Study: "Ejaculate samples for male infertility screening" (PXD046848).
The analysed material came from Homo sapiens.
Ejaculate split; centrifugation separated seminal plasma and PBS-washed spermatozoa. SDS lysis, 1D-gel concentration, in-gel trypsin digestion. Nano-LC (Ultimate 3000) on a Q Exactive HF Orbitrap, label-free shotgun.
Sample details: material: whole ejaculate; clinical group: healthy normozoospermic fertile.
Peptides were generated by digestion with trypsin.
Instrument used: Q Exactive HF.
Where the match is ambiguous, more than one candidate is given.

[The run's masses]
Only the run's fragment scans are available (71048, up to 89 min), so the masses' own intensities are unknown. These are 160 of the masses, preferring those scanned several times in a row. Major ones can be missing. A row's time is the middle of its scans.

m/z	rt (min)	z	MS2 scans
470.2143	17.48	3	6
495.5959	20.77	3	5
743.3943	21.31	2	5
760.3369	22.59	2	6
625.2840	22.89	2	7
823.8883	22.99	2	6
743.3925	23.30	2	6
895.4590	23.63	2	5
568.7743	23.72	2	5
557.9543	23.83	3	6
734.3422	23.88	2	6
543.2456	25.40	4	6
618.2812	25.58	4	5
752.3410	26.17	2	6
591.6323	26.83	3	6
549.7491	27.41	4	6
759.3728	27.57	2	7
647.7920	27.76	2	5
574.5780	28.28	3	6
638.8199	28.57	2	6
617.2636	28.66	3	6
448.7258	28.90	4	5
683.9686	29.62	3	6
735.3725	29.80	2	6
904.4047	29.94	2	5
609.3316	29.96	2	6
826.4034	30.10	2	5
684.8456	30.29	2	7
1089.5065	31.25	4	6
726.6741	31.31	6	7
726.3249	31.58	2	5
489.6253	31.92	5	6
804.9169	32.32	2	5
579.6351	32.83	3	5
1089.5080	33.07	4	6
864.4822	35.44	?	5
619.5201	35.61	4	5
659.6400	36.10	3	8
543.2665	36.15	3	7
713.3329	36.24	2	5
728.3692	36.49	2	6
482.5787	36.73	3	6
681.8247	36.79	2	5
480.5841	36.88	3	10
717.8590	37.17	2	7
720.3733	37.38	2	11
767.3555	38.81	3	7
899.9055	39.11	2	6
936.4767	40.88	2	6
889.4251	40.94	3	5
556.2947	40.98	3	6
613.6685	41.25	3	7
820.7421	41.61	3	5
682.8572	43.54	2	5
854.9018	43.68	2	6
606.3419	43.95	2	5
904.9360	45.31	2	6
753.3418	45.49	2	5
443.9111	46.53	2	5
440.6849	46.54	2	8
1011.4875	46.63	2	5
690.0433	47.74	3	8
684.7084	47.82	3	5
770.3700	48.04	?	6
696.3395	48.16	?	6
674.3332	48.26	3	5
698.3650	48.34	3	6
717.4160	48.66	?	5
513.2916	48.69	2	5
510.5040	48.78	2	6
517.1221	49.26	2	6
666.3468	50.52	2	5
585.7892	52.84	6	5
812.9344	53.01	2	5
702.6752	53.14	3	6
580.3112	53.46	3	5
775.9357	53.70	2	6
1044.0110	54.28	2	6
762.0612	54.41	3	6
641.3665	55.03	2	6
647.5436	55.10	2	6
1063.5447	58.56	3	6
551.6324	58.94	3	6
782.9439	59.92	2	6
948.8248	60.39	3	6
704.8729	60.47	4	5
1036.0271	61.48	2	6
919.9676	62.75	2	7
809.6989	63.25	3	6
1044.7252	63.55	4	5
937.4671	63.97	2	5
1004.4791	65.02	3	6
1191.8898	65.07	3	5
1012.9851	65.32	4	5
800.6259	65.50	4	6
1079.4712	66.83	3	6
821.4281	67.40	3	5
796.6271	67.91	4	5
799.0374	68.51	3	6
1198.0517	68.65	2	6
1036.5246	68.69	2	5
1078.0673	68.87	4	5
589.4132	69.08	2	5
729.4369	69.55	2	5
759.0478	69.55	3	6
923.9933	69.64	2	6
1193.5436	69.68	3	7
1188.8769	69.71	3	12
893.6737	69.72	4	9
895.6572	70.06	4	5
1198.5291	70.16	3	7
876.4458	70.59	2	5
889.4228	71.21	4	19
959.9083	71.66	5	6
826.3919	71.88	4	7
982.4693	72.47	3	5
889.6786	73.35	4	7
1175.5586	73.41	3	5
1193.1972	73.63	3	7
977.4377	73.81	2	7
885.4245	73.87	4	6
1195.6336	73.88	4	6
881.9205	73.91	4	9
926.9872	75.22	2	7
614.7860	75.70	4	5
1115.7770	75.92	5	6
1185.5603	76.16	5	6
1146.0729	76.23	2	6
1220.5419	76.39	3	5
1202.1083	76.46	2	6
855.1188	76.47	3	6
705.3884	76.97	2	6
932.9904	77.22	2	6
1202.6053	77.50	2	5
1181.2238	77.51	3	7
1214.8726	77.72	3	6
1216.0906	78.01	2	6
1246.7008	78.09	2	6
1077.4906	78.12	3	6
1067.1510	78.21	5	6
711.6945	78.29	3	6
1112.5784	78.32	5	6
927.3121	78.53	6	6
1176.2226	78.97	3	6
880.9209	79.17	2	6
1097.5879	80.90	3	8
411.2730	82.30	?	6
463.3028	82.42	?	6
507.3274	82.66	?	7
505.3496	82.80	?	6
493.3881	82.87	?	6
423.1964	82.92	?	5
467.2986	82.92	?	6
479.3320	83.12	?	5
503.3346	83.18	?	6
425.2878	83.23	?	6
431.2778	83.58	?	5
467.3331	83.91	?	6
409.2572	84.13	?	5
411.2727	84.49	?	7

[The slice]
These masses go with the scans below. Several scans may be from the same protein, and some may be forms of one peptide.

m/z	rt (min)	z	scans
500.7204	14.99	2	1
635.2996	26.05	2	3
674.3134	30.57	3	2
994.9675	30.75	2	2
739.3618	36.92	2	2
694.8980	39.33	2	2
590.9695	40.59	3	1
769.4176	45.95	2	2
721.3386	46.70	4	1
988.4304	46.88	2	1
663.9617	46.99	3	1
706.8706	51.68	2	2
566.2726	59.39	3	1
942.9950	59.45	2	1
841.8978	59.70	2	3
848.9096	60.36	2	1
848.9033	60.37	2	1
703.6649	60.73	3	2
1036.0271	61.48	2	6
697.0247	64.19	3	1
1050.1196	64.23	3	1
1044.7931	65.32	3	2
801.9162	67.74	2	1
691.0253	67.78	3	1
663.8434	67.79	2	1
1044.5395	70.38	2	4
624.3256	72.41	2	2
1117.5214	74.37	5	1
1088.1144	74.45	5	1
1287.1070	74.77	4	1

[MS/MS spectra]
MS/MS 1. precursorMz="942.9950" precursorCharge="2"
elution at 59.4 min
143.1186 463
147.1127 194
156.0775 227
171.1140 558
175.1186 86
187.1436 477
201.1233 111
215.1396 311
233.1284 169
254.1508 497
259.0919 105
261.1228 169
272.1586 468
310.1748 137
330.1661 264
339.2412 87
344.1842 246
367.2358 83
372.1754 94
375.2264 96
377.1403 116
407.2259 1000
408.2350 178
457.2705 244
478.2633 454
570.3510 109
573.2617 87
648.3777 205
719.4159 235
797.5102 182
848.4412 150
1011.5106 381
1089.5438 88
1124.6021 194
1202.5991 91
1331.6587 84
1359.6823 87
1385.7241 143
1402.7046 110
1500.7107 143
Top candidate: AVTLDGGFIYEAGLAPYK (99%)
Ions assigned:
143.1186: a2
147.1127: y1
171.1140: b2
187.1436: internal-TL-CO
201.1233: internal-VT
215.1396: internal-TL
233.1284: internal-PY-CO
254.1508: b3-H2O
261.1228: internal-PY
272.1586: b3
310.1748: y2
330.1661: internal-TLD
367.2358: b4-H2O
407.2259: y3
478.2633: y4
648.3777: y6
719.4159: y7
848.4412: y8
1011.5106: y9
1124.6021: y10
1385.7241: y13
1500.7107: y14

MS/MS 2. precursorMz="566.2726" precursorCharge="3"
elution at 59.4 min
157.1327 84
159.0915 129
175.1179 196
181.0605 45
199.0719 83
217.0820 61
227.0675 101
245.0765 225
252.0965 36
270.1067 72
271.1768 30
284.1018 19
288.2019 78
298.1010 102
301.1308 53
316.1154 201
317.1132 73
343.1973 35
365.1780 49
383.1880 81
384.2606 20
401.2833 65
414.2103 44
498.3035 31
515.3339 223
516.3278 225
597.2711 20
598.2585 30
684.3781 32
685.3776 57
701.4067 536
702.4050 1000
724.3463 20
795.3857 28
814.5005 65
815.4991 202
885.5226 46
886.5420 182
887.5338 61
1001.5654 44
Top candidate: C(+71.04)STSPLLEAC(+57.02)EFLR (35%)
Ions assigned:
175.1179: y1
271.1768: y2-NH3
288.2019: y2
724.3463: y5
795.3857: y6

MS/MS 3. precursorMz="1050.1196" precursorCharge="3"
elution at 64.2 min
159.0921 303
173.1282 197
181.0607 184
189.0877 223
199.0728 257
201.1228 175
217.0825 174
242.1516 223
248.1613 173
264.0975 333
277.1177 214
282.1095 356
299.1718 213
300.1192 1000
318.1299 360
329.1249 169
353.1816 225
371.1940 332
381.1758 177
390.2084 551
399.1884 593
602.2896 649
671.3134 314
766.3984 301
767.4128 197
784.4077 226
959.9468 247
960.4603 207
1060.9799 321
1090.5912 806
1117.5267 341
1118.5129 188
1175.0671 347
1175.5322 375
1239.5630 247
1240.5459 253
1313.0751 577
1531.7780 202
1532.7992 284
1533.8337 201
Top candidate: no reliable match

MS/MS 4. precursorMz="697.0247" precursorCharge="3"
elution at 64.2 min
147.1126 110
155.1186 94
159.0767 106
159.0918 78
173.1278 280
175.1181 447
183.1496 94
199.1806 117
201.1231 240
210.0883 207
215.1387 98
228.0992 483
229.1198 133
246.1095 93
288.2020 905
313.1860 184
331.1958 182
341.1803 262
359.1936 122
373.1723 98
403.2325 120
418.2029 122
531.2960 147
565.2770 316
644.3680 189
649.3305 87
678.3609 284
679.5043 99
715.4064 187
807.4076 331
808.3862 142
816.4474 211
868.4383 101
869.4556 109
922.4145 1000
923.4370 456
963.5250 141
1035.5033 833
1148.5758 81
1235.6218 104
Top candidate: IDSGLYLGSGYFTAIQN(+0.98)LR (99%)
Ions assigned:
175.1181: y1
201.1231: a2
229.1198: b2
288.2020: y2
313.1860: internal-AIQ
373.1723: b4
403.2325: y3
531.2960: y4
644.3680: y5
649.3305: b6
715.4064: y6
816.4474: y7
963.5250: y8

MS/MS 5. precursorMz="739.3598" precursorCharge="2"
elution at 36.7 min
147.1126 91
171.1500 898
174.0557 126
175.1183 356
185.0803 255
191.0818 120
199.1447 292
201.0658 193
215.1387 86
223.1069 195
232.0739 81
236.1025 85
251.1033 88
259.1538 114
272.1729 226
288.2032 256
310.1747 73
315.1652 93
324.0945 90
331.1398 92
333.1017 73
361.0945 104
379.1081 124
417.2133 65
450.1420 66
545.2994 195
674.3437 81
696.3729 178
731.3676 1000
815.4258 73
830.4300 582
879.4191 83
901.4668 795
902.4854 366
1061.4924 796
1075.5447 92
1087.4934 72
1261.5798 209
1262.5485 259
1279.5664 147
Top candidate: VVW(+31.99)C(+57.02)AVGEQELR (90%)
Ions assigned:
171.1500: a2
175.1183: y1
199.1447: b2
232.0739: internal-C(+57.02)A
288.2032: y2
331.1398: internal-C(+57.02)AV
379.1081: internal-W(+31.99)C(+57.02)
417.2133: b3
450.1420: internal-W(+31.99)C(+57.02)A
545.2994: y4
674.3437: y5
731.3676: y6
830.4300: y7
901.4668: y8
1061.4924: b9
1261.5798: y10-H2O
1262.5485: y10-NH3
1279.5664: y10

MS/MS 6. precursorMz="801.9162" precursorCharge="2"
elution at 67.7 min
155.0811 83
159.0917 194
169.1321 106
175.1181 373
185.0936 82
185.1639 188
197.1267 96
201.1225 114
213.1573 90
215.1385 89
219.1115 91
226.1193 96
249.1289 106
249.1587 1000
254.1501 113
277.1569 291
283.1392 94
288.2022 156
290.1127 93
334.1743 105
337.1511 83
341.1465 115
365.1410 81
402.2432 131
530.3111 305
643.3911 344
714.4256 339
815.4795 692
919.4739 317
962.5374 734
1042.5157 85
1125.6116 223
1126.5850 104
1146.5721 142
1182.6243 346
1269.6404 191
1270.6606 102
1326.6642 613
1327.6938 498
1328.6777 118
Top candidate: YLGSGYFTAIQNLR (99%)
Ions assigned:
175.1181: y1
249.1587: a2
277.1569: b2
288.2022: y2
334.1743: b3
402.2432: y3
530.3111: y4
643.3911: y5
714.4256: y6
815.4795: y7
962.5374: y8
1125.6116: y9
1182.6243: y10
1269.6404: y11
1326.6642: y12

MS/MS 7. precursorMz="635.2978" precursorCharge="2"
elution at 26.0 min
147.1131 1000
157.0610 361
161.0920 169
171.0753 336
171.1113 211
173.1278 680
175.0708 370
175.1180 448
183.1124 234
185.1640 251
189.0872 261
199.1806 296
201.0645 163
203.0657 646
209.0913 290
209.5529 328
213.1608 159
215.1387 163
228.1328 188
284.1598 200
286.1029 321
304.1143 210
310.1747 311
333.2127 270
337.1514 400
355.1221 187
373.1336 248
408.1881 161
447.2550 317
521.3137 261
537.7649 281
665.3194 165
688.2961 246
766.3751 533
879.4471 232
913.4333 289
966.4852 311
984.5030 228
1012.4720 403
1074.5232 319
Top candidate: SDTSLTW(+31.99)NSVK (90%)
Ions assigned:
147.1131: y1
175.0708: a2
203.0657: b2
286.1029: b3-H2O
304.1143: b3
333.2127: y3
373.1336: b4-H2O
447.2550: y4
665.3194: y5
766.3751: y6
879.4471: y7
966.4852: y8

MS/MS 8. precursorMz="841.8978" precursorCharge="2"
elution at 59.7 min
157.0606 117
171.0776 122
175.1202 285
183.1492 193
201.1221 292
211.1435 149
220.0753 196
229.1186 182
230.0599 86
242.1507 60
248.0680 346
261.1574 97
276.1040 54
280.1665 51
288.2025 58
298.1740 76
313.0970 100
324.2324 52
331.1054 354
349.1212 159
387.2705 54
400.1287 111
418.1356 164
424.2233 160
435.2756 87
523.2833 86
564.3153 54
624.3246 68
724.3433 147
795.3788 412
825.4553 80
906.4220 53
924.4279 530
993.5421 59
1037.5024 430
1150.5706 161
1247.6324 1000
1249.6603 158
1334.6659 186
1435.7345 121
Top candidate: C(+57.02)STSPLLEAC(+57.02)EFLR (99%)
Ions assigned:
175.1202: y1
183.1492: internal-PL-CO
211.1435: internal-PL
220.0753: a2
230.0599: b2-H2O
248.0680: b2
261.1574: internal-FL
280.1665: internal-SPL-H2O
288.2025: y2
298.1740: internal-SPL
331.1054: b3-H2O
349.1212: b3
418.1356: b4-H2O
435.2756: y3
564.3153: y4
624.3246: y10 2+
724.3433: y5
795.3788: y6
906.4220: y7-H2O
924.4279: y7
1037.5024: y8
1150.5706: y9
1247.6324: y10
1334.6659: y11
1435.7345: y12

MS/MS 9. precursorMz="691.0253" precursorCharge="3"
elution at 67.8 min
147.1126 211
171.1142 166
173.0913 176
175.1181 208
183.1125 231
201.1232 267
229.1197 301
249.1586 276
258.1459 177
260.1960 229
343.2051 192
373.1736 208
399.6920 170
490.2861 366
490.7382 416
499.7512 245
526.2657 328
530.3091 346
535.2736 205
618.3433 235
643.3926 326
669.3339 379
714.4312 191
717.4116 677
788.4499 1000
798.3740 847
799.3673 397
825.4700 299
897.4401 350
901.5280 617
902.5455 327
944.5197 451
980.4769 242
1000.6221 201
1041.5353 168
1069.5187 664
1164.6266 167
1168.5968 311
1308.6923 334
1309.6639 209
Top candidate: not identified

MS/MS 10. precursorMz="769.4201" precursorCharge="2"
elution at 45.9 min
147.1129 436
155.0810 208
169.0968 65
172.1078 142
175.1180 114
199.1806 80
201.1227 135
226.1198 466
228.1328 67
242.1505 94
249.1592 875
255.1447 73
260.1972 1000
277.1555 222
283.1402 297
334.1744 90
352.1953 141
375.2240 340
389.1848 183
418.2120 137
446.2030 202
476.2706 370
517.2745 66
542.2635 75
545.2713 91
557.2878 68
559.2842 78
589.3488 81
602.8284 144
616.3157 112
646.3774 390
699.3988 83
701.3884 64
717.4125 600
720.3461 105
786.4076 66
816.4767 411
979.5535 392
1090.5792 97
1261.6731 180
Top candidate: YLGPQYVAGITN(+0.98)LK (99%)
Ions assigned:
147.1129: y1
155.0810: internal-GP
226.1198: internal-PQ
228.1328: internal-VAG
242.1505: internal-AGI
249.1592: a2
260.1972: y2
277.1555: b2
283.1402: internal-GPQ
334.1744: b3
375.2240: y3
446.2030: internal-GPQY
476.2706: y4
542.2635: b5-NH3
559.2842: b5
589.3488: y5
602.8284: y11 2+
646.3774: y6
699.3988: y7-H2O
717.4125: y7
816.4767: y8
979.5535: y9
1090.5792: y10-NH3
1261.6731: y12

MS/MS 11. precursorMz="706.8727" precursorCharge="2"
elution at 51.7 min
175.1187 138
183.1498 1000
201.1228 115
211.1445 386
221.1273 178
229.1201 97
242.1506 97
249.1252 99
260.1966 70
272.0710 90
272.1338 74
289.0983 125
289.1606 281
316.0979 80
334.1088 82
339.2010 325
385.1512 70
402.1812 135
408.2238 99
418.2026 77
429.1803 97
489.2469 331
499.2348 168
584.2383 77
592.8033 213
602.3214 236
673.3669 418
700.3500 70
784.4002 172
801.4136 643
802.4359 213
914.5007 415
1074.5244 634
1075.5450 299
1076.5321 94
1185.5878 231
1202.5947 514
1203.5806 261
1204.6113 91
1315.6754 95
Top candidate: PIQC(+57.02)IQAIAENR (99%)
Ions assigned:
175.1187: y1
183.1498: a2
211.1445: b2
242.1506: internal-IQ
272.1338: y2-NH3
289.1606: y2
339.2010: b3
402.1812: internal-IQC(+57.02)
418.2026: y3
489.2469: y4
499.2348: b4
592.8033: y10-H2O 2+
602.3214: y5
673.3669: y6
784.4002: y7-NH3
801.4136: y7
914.5007: y8
1074.5244: y9
1185.5878: y10-NH3
1202.5947: y10
1315.6754: y11

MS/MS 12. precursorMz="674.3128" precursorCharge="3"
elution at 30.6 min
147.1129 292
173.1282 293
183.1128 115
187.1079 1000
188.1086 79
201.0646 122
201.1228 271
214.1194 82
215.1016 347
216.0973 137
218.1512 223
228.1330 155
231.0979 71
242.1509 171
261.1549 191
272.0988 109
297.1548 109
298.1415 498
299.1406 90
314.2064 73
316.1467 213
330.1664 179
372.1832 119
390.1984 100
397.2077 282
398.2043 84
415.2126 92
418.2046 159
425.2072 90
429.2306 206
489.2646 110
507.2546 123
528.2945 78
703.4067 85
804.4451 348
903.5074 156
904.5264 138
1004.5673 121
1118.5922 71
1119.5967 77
Top candidate: DVTVLQNTDGNNNEAW(+31.99)AK (40%)
Ions assigned:
147.1129: y1
187.1079: a2
201.1228: y2-NH3
215.1016: b2
216.0973: internal-NT
218.1512: y2
242.1509: internal-LQ
298.1415: b3-H2O
314.2064: internal-TVL
316.1467: b3
397.2077: b4-H2O
415.2126: b4
418.2046: y3-H2O
507.2546: y4
528.2945: b5

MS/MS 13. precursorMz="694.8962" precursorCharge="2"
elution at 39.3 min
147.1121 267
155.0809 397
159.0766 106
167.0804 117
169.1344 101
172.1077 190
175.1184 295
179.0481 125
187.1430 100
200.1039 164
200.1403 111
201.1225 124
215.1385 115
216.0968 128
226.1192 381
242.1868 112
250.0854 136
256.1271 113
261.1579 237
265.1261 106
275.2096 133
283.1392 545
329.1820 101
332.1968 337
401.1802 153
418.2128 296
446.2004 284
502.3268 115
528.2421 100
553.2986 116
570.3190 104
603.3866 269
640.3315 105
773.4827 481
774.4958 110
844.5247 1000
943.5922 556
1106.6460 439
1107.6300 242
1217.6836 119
Top candidate: GPQYVAGITNLKK (99%)
Ions assigned:
147.1121: y1
155.0809: b2
187.1430: internal-IT-CO
215.1385: internal-IT
216.0968: internal-TN
226.1192: internal-PQ
242.1868: internal-LK
265.1261: b3-H2O
275.2096: y2
283.1392: b3
329.1820: internal-ITN
446.2004: b4
502.3268: y4
528.2421: b5-NH3
603.3866: y5
773.4827: y7
844.5247: y8
943.5922: y9
1106.6460: y10
1217.6836: y11-NH3

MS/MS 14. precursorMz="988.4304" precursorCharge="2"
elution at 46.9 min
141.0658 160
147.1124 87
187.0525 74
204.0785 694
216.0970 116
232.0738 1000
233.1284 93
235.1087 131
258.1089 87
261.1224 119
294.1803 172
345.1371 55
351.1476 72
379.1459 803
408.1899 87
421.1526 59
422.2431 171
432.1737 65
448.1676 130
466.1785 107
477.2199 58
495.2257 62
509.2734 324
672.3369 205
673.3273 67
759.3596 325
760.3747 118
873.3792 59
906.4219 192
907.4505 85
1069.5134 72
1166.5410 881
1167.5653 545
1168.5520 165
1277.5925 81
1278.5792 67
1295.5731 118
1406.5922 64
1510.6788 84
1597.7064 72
Top candidate: C(+57.02)AFSSQEPYFSYSGAFK (99%)
Ions assigned:
147.1124: y1
204.0785: a2
216.0970: internal-SQ
232.0738: b2
233.1284: internal-PY-CO
235.1087: internal-FS
258.1089: internal-QE
261.1224: internal-PY
294.1803: y2
345.1371: internal-SQE
351.1476: a3
379.1459: b3
408.1899: internal-PYF
422.2431: y4
432.1737: internal-SSQE
448.1676: b4-H2O
466.1785: b4
495.2257: internal-PYFS
509.2734: y5
672.3369: y6
759.3596: y7
906.4219: y8
1069.5134: y9
1166.5410: y10
1277.5925: y11-H2O
1278.5792: y11-NH3
1295.5731: y11
1510.6788: y13
1597.7064: y14

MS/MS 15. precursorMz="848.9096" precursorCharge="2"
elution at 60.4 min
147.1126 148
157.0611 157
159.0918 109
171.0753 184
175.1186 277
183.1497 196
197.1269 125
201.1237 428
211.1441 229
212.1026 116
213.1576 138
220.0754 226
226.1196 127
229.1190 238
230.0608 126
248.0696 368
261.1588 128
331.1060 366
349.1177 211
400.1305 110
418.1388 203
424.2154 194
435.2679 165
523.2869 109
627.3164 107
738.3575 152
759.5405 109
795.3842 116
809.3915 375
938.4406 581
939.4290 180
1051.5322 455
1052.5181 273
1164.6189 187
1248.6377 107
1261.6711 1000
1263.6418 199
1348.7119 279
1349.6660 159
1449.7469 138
Compared with scan 8, this peptide measures about 14.02 Da heavier. Shared peaks include that scan's b2, b3, y1 and y3. Shifted by that mass: scan 8's y5 to 738.3575, y6 to 809.3915, y7 to 938.4406, y8 to 1051.5322, y9 to 1164.6189.
Top candidate: C(+57.02)STSPLLEAC(+71.04)EFLR (75%)
Ions assigned:
175.1186: y1
183.1497: internal-PL-CO
211.1441: internal-PL
220.0754: a2
230.0608: b2-H2O
248.0696: b2
261.1588: internal-FL
331.1060: b3-H2O
349.1177: b3
418.1388: b4-H2O
435.2679: y3
738.3575: y5
809.3915: y6
938.4406: y7
1051.5322: y8
1164.6189: y9
1261.6711: y10
1348.7119: y11
1449.7469: y12

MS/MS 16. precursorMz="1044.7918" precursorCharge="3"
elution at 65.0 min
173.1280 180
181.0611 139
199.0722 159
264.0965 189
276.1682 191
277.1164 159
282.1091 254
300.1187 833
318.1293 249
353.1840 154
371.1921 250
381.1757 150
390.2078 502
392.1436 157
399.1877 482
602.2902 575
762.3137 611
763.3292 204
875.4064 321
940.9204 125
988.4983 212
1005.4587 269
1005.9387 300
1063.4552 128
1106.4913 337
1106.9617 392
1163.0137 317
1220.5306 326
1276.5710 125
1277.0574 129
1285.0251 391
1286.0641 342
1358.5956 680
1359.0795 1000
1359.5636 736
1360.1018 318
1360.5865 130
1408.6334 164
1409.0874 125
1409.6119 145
Top candidate: ESTVFEDLSDEAERDEYELLC(+57.02)PDNTR (99%)
Ions assigned:
199.0722: b2-H2O
276.1682: y2
277.1164: internal-FE
300.1187: b3-H2O
318.1293: b3
390.2078: y3
392.1436: internal-FED
399.1877: b4-H2O
602.2902: y5
762.3137: y6
875.4064: y7
940.9204: y15 2+
988.4983: y8
1005.4587: y16 2+
1106.4913: y18 2+
1163.0137: y19 2+
1220.5306: y20 2+
1358.5956: y22 2+
1409.6119: y11

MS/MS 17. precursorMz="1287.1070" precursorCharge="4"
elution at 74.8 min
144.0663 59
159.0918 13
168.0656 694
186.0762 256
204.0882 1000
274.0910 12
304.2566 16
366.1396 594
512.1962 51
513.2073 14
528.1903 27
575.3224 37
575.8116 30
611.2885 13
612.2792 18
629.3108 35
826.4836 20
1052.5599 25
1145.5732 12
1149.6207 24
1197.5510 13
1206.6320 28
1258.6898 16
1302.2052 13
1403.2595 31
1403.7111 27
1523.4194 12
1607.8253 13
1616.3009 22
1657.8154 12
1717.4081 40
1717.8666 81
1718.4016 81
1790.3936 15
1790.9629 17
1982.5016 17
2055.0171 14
Top candidate: TAGWNVPIGTLRPFLNWTGPPEPIEAAVAR with an N-glycan of about 1915 Da, composition not settled (90%)
Ions assigned:
144.0663: HexNAc fragment
159.0918: imm(W)
168.0656: HexNAc-2H2O
186.0762: HexNAc-H2O
204.0882: HexNAc
366.1396: HexHexNAc
512.1962: HexHexNAcFuc
513.2073: b5-NH3
528.1903: Hex2HexNAc
575.3224: y11 2+
611.2885: b6-H2O
612.2792: b6-NH3
629.3108: b6
826.4836: y8
1052.5599: y10
1149.6207: y11
1206.6320: y12
1607.8253: y15
1717.4081: Y1 2+
1790.3936: Y1+Fuc 2+

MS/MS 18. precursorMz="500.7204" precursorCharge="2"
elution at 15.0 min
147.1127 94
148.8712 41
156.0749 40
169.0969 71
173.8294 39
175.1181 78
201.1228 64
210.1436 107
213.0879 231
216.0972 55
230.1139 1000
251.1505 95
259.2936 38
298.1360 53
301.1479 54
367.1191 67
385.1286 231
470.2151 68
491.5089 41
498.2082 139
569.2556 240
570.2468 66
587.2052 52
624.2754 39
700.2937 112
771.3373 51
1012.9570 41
Top candidate: SC(+57.02)HLAMAPN (99%)
Ions assigned:
169.0969: internal-AP
213.0879: y2-NH3
230.1139: y2
251.1505: internal-HL
301.1479: y3
367.1191: b3-H2O
385.1286: b3
470.2151: a4
498.2082: b4
569.2556: b5
700.2937: b6
771.3373: b7

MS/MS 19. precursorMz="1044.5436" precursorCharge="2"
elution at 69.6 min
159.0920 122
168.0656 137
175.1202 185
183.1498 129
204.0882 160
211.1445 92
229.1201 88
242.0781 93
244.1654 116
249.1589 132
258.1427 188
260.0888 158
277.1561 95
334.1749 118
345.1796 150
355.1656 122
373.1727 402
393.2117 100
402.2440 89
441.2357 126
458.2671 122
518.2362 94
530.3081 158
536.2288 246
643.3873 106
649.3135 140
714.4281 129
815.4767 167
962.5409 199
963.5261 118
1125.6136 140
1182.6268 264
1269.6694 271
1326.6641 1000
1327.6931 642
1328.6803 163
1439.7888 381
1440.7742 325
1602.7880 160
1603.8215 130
Compared with scan 4, the neutral mass is about 0.98 Da lighter. Recurring here: scan 4's b2, b4 and y1. Shifted by that mass: that scan's y3 to 402.2440, y4 to 530.3081, y5 to 643.3873, y6 to 714.4281, y7 to 815.4767.
Top candidate: IDSGLYLGSGYFTAIQNLR (98%)
Ions assigned:
175.1202: y1
229.1201: b2
242.0781: internal-DSG-H2O
249.1589: internal-LY-CO
260.0888: internal-DSG
277.1561: internal-LY
334.1749: internal-GLY
345.1796: a4
355.1656: b4-H2O
373.1727: b4
402.2440: y3
530.3081: y4
643.3873: y5
649.3135: b6
714.4281: y6
815.4767: y7
962.5409: y8
1125.6136: y9
1182.6268: y10
1269.6694: y11
1326.6641: y12
1439.7888: y13

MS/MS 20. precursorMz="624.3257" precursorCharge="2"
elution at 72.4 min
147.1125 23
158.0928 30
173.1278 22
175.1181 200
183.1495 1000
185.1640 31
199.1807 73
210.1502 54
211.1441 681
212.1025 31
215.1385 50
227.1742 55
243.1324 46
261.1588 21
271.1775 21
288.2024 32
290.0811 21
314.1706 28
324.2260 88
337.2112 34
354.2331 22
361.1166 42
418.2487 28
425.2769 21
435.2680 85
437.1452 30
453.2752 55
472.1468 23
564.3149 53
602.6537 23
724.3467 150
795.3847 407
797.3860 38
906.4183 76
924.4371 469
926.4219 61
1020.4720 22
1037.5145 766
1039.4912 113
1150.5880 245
Relative to scan 8, this peptide measures about 435.14 Da lighter. The peaks in common include that scan's y2, y3, y4, y5, y6, y7, y8 and y9.
Top candidate: PLLEAC(+57.02)EFLR (99%)
Ions assigned:
158.0928: y1-NH3
175.1181: y1
183.1495: a2
199.1807: internal-LL-CO
211.1441: b2
215.1385: internal-LE-CO
227.1742: internal-LL
243.1324: internal-LE
261.1588: internal-FL
271.1775: y2-NH3
288.2024: y2
290.0811: internal-C(+57.02)E
314.1706: internal-LEA
324.2260: b3
361.1166: internal-EAC(+57.02)
418.2487: y3-NH3
425.2769: a4
435.2680: y3
453.2752: b4
564.3149: y4
724.3467: y5
795.3847: y6
906.4183: y7-H2O
924.4371: y7
1020.4720: y8-NH3
1037.5145: y8
1150.5880: y9

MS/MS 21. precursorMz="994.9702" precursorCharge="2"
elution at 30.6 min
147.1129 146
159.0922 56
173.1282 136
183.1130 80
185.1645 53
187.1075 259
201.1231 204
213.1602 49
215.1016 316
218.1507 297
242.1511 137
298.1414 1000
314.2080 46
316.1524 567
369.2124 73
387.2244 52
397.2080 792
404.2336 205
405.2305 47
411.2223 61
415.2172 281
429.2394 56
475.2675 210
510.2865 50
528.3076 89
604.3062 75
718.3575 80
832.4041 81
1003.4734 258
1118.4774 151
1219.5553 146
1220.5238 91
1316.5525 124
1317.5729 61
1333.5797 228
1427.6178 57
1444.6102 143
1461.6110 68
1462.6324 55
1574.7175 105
Top candidate: DVTVLQNTDGNNNEAWAK (99%)
Ions assigned:
147.1129: y1
159.0922: imm(W)
185.1645: internal-VL-CO
187.1075: a2
201.1231: y2-NH3
213.1602: internal-VL
215.1016: b2
218.1507: y2
242.1511: internal-LQ
298.1414: b3-H2O
314.2080: internal-TVL
316.1524: b3
387.2244: a4
397.2080: b4-H2O
404.2336: y3
415.2172: b4
475.2675: y4
510.2865: b5-H2O
528.3076: b5
604.3062: y5
718.3575: y6
832.4041: y7
1003.4734: y9
1118.4774: y10
1219.5553: y11
1316.5525: y12-NH3
1333.5797: y12
1444.6102: y13-NH3
1461.6110: y13
1574.7175: y14

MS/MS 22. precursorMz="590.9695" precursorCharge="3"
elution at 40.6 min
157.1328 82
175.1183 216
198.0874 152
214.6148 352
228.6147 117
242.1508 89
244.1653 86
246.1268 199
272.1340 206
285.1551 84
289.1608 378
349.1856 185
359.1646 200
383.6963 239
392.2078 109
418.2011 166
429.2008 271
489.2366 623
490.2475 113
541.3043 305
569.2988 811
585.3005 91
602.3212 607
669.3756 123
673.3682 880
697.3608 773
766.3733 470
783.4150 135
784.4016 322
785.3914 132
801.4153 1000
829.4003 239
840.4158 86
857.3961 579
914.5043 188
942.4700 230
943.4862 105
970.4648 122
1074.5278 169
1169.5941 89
Compared with scan 11, this peptide measures about 358.16 Da heavier. Recurring here: that scan's y2, y3, y4, y5, y6, y7, y8 and y9. Shifted by that mass: that scan's b2 to 569.2988 (b5 here), b3 to 697.3608 (b6 here), b4 to 857.3961 (b7 here).
Top candidate: RDSPIQC(+57.02)IQAIAENR (99%)
Ions assigned:
175.1183: y1
228.6147: b4 2+
242.1508: internal-IQ
272.1340: b2
285.1551: b5 2+
289.1608: y2
349.1856: b6 2+
359.1646: b3
392.2078: y7-H2O 2+
418.2011: y3
429.2008: b7 2+
489.2366: y4
541.3043: a5
569.2988: b5
585.3005: b10 2+
602.3212: y5
673.3682: y6
697.3608: b6
783.4150: y7-H2O
784.4016: y7-NH3
801.4153: y7
829.4003: a7
857.3961: b7
914.5043: y8
970.4648: b8
1074.5278: y9
1169.5941: b10

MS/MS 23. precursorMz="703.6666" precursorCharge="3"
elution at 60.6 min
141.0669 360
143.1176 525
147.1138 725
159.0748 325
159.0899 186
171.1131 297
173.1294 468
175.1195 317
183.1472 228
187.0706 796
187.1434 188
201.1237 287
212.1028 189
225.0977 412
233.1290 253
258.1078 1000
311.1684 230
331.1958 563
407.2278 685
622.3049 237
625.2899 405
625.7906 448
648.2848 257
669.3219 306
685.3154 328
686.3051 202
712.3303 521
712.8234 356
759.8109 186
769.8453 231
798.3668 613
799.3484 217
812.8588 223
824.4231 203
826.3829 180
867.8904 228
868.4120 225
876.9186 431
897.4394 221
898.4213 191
Top candidate: unidentified

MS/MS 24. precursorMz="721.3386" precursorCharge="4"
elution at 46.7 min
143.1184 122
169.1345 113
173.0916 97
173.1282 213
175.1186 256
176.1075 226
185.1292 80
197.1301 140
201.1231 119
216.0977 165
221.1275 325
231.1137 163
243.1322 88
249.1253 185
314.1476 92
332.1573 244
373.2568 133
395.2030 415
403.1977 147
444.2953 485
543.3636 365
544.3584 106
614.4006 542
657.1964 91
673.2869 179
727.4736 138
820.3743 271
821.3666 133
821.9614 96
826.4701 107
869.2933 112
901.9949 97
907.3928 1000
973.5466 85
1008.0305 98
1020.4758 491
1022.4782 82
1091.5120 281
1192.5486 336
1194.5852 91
Top candidate: SQQSSDPDPNC(+57.02)VDRPVEGYLAVAVVR + an aluminium ion in place of three protons (+23.958 Da) (site open) (40%)
Ions assigned:
175.1186: y1
216.0977: b2
373.2568: y3
444.2953: y4
543.3636: y5
614.4006: y6
657.1964: b6
727.4736: y7
821.9614: y15 2+
869.2933: b8
901.9949: y16 2+

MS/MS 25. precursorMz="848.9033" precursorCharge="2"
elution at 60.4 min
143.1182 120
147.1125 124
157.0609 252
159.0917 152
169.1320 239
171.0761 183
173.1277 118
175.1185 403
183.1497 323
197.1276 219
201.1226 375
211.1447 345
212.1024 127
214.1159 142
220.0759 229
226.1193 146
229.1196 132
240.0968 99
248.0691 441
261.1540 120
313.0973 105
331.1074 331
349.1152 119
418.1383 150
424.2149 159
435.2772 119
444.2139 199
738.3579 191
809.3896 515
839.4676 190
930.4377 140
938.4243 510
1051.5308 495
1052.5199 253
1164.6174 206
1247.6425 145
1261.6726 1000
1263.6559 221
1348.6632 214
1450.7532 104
Relative to scan 8, the neutral mass is about 14.01 Da heavier. Recurring here: that scan's b2, b3, y1 and y3. Shifted by that mass: scan 8's y5 to 738.3579, y6 to 809.3896, y7 to 938.4243, y8 to 1051.5308.
Top candidate: C(+57.02)STSPLLEAC(+57.02)E(+14.02)FLR (90%)
Ions assigned:
175.1185: y1
183.1497: internal-PL-CO
211.1447: internal-PL
220.0759: a2
248.0691: b2
331.1074: b3-H2O
349.1152: b3
418.1383: b4-H2O
435.2772: y3
738.3579: y5
809.3896: y6
938.4243: y7
1051.5308: y8
1164.6174: y9
1261.6726: y10

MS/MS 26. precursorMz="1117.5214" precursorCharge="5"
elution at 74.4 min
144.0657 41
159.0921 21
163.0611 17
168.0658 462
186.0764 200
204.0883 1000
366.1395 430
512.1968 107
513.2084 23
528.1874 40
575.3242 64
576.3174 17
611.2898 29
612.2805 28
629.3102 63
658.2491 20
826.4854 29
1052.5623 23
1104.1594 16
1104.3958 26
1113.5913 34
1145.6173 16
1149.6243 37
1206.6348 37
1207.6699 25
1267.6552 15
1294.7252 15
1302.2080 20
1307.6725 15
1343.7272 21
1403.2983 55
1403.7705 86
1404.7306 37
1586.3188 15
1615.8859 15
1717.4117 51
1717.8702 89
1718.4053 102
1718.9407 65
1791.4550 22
Top candidate: TAGWNVPIGTLRPFLNWTGPPEPIEAAVAR, glycosylated (about 2353 Da of glycan, composition uncertain) (90%)
Ions assigned:
144.0657: HexNAc fragment
159.0921: imm(W)
168.0658: HexNAc-2H2O
186.0764: HexNAc-H2O
204.0883: HexNAc
366.1395: HexHexNAc
513.2084: b5-NH3
528.1874: Hex2HexNAc
575.3242: y11 2+
611.2898: b6-H2O
612.2805: b6-NH3
629.3102: b6
826.4854: y8
1052.5623: y10
1149.6243: y11
1206.6348: y12
1307.6725: y13
1615.8859: Y0 2+
1717.4117: Y1 2+

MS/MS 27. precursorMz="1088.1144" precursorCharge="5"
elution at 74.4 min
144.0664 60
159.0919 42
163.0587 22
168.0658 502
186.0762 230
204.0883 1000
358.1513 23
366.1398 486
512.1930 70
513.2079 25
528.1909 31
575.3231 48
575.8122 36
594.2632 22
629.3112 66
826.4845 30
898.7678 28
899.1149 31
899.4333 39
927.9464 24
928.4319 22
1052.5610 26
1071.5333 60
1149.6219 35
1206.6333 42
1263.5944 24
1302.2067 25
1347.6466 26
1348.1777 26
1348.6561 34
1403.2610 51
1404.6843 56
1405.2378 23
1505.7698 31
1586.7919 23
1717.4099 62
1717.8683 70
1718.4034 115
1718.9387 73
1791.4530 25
Top candidate: unknown

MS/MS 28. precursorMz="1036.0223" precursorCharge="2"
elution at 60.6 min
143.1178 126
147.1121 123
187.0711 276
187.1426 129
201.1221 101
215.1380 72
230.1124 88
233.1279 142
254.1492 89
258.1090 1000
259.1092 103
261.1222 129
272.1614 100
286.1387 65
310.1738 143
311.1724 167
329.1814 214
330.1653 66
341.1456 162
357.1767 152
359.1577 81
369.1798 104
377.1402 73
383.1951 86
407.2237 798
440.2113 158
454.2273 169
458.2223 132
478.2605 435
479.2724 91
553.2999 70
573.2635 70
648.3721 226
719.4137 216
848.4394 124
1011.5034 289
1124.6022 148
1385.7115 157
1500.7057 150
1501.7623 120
Compared with scan 1, this peptide measures about 186.05 Da heavier. Recurring here: scan 1's y3, y4, y6, y7, y8, y9, y10 and y13. Shifted by that mass: scan 1's b2 to 357.1767 (b4 here), b3 to 458.2223 (b5 here).
Top candidate: ADAVTLDGGFIYEAGLAPYK (99%)
Ions assigned:
147.1121: y1
187.0711: b2
187.1426: internal-TL-CO
201.1221: internal-VT
215.1380: internal-TL
230.1124: a3
233.1279: internal-PY-CO
254.1492: internal-AVT-H2O
258.1090: b3
261.1222: internal-PY
272.1614: internal-AVT
286.1387: internal-DAV
310.1738: y2
329.1814: a4
330.1653: internal-TLD
357.1767: b4
407.2237: y3
440.2113: b5-H2O
458.2223: b5
478.2605: y4
553.2999: b6-H2O
648.3721: y6
719.4137: y7
848.4394: y8
1011.5034: y9
1124.6022: y10
1385.7115: y13

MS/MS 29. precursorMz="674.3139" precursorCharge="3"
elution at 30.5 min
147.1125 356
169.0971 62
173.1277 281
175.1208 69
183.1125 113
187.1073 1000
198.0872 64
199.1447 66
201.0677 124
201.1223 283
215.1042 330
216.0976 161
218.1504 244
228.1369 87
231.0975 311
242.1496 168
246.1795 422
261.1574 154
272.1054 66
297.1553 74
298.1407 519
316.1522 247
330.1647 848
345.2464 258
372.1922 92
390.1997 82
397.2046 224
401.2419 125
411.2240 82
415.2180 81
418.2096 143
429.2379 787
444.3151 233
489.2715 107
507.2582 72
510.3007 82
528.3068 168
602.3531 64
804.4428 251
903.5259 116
Top candidate: DVTVLQNTDGNNNEAW(+31.99)AK (40%)
Ions assigned:
147.1125: y1
187.1073: a2
201.1223: y2-NH3
215.1042: b2
218.1504: y2
298.1407: b3-H2O
316.1522: b3
397.2046: b4-H2O
415.2180: b4
418.2096: y3-H2O
507.2582: y4
510.3007: b5-H2O
528.3068: b5

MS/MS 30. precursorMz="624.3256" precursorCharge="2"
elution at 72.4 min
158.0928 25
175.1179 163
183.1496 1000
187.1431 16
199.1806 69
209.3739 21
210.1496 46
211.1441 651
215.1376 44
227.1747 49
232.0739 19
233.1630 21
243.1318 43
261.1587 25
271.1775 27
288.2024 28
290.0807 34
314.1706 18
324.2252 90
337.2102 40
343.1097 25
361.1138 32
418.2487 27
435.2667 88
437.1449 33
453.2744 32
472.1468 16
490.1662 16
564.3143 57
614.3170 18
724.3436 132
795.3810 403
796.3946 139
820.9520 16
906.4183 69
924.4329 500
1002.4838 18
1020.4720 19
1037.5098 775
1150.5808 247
Same precursor as scan 20 and at about the same time. Shared peaks include that scan's y2, y3, y4, y5, y6, y7, y8 and y9.
Top candidate: PLLEAC(+57.02)EFLR (99%)
Ions assigned:
158.0928: y1-NH3
175.1179: y1
183.1496: a2
199.1806: internal-LL-CO
211.1441: b2
215.1376: internal-LE-CO
227.1747: internal-LL
232.0739: internal-AC(+57.02)
233.1630: internal-FL-CO
243.1318: internal-LE
261.1587: internal-FL
271.1775: y2-NH3
288.2024: y2
290.0807: internal-C(+57.02)E
314.1706: internal-LEA
324.2252: b3
418.2487: y3-NH3
435.2667: y3
437.1449: internal-C(+57.02)EF
453.2744: b4
564.3143: y4
724.3436: y5
795.3810: y6
906.4183: y7-H2O
924.4329: y7
1020.4720: y8-NH3
1037.5098: y8
1150.5808: y9

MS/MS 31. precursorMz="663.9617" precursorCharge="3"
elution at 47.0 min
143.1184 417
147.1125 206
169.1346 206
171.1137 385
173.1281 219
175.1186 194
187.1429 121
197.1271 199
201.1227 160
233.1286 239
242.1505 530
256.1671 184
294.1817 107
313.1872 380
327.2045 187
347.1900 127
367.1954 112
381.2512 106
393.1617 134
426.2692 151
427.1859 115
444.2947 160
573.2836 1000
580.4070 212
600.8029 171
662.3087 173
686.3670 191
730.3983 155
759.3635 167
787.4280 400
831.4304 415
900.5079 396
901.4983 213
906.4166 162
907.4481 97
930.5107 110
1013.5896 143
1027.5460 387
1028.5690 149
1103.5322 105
Top candidate: C(+71.04)AFSSQEPYFSYSGAFK (35%)
Ions assigned:
147.1125: y1
294.1817: y2
393.1617: b3
759.3635: y7

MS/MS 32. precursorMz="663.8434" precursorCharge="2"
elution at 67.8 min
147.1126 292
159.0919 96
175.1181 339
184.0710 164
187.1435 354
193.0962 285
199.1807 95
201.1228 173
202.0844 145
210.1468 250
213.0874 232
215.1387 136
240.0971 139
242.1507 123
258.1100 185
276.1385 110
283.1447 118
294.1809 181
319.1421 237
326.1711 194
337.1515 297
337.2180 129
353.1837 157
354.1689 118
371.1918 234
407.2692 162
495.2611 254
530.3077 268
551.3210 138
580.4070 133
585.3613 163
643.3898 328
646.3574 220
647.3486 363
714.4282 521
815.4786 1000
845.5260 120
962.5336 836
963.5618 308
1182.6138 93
Against scan 6, this peptide measures about 276.15 Da lighter. Recurring here: scan 6's y1, y4, y5, y6, y7, y8 and y10.
Top candidate: GSGYFTAIQNLR (99%)
Ions assigned:
175.1181: y1
184.0710: b3-H2O
202.0844: b3
530.3077: y4
643.3898: y5
714.4282: y6
815.4786: y7
962.5336: y8
1182.6138: y10

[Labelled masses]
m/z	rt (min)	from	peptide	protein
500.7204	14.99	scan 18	SC(+57.02)HLAMAPN	LTF
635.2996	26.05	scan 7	SDTSLTW(+31.99)NSVK	LTF
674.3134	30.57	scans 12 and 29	DVTVLQNTDGNNNEAW(+31.99)AK (only a guess)	LTF, if the peptide is right
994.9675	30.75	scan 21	DVTVLQNTDGNNNEAWAK	LTF
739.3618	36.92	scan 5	VVW(+31.99)C(+57.02)AVGEQELR	LTF
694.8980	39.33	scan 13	GPQYVAGITNLKK	LTF
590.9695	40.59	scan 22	RDSPIQC(+57.02)IQAIAENR	LTF
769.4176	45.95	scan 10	YLGPQYVAGITN(+0.98)LK	LTF
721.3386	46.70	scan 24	SQQSSDPDPNC(+57.02)VDRPVEGYLAVAVVR and an aluminium ion in place of three protons (+23.958 Da), position not fixed by the fragments (only a guess)	LTF, if the peptide is right
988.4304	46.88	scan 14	C(+57.02)AFSSQEPYFSYSGAFK	LTF
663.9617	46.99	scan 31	C(+71.04)AFSSQEPYFSYSGAFK (only a guess)	LTF, if the peptide is right
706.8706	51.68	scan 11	PIQC(+57.02)IQAIAENR	LTF
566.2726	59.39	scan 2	C(+71.04)STSPLLEAC(+57.02)EFLR (only a guess)	LTF, if the peptide is right
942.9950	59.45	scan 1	AVTLDGGFIYEAGLAPYK	LTF
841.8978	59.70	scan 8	C(+57.02)STSPLLEAC(+57.02)EFLR	LTF
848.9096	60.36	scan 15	C(+57.02)STSPLLEAC(+71.04)EFLR (uncertain)	LTF, if the peptide is right
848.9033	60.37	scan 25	C(+57.02)STSPLLEAC(+57.02)E(+14.02)FLR	LTF
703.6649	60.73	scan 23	unknown	-
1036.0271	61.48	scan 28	ADAVTLDGGFIYEAGLAPYK	LTF
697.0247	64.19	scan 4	IDSGLYLGSGYFTAIQN(+0.98)LR	LTF
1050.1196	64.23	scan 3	unknown	-
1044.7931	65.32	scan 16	ESTVFEDLSDEAERDEYELLC(+57.02)PDNTR	LTF
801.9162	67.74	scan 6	YLGSGYFTAIQNLR	LTF
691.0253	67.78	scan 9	unknown	-
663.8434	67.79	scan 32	GSGYFTAIQNLR	LTF
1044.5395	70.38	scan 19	IDSGLYLGSGYFTAIQNLR	LTF
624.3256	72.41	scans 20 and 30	PLLEAC(+57.02)EFLR	LTF
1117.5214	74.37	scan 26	TAGWNVPIGTLRPFLNWTGPPEPIEAAVAR plus an N-glycan near 2353 Da; its composition is open	LTF
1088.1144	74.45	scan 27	unknown	-
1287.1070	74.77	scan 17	TAGWNVPIGTLRPFLNWTGPPEPIEAAVAR with an N-glycan of about 1915 Da, composition not settled	LTF

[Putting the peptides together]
- Scans 1, 4, 5, 6, 7, 8, 10, 11, 13, 14, 16, 17, 18, 19, 20, 21, 22, 25, 26, 28, 30 and 32: 18 peptides of Lactotransferrin (LTF, P02788). These scans cover residues 58-92, 141-170, 200-216, 230-255, 333-351, 364-375, 463-473, 566-583, 607-615 and 681-709 of its 710 residues. Scans 2, 12, 15, 24, 29 and 31 may belong here too.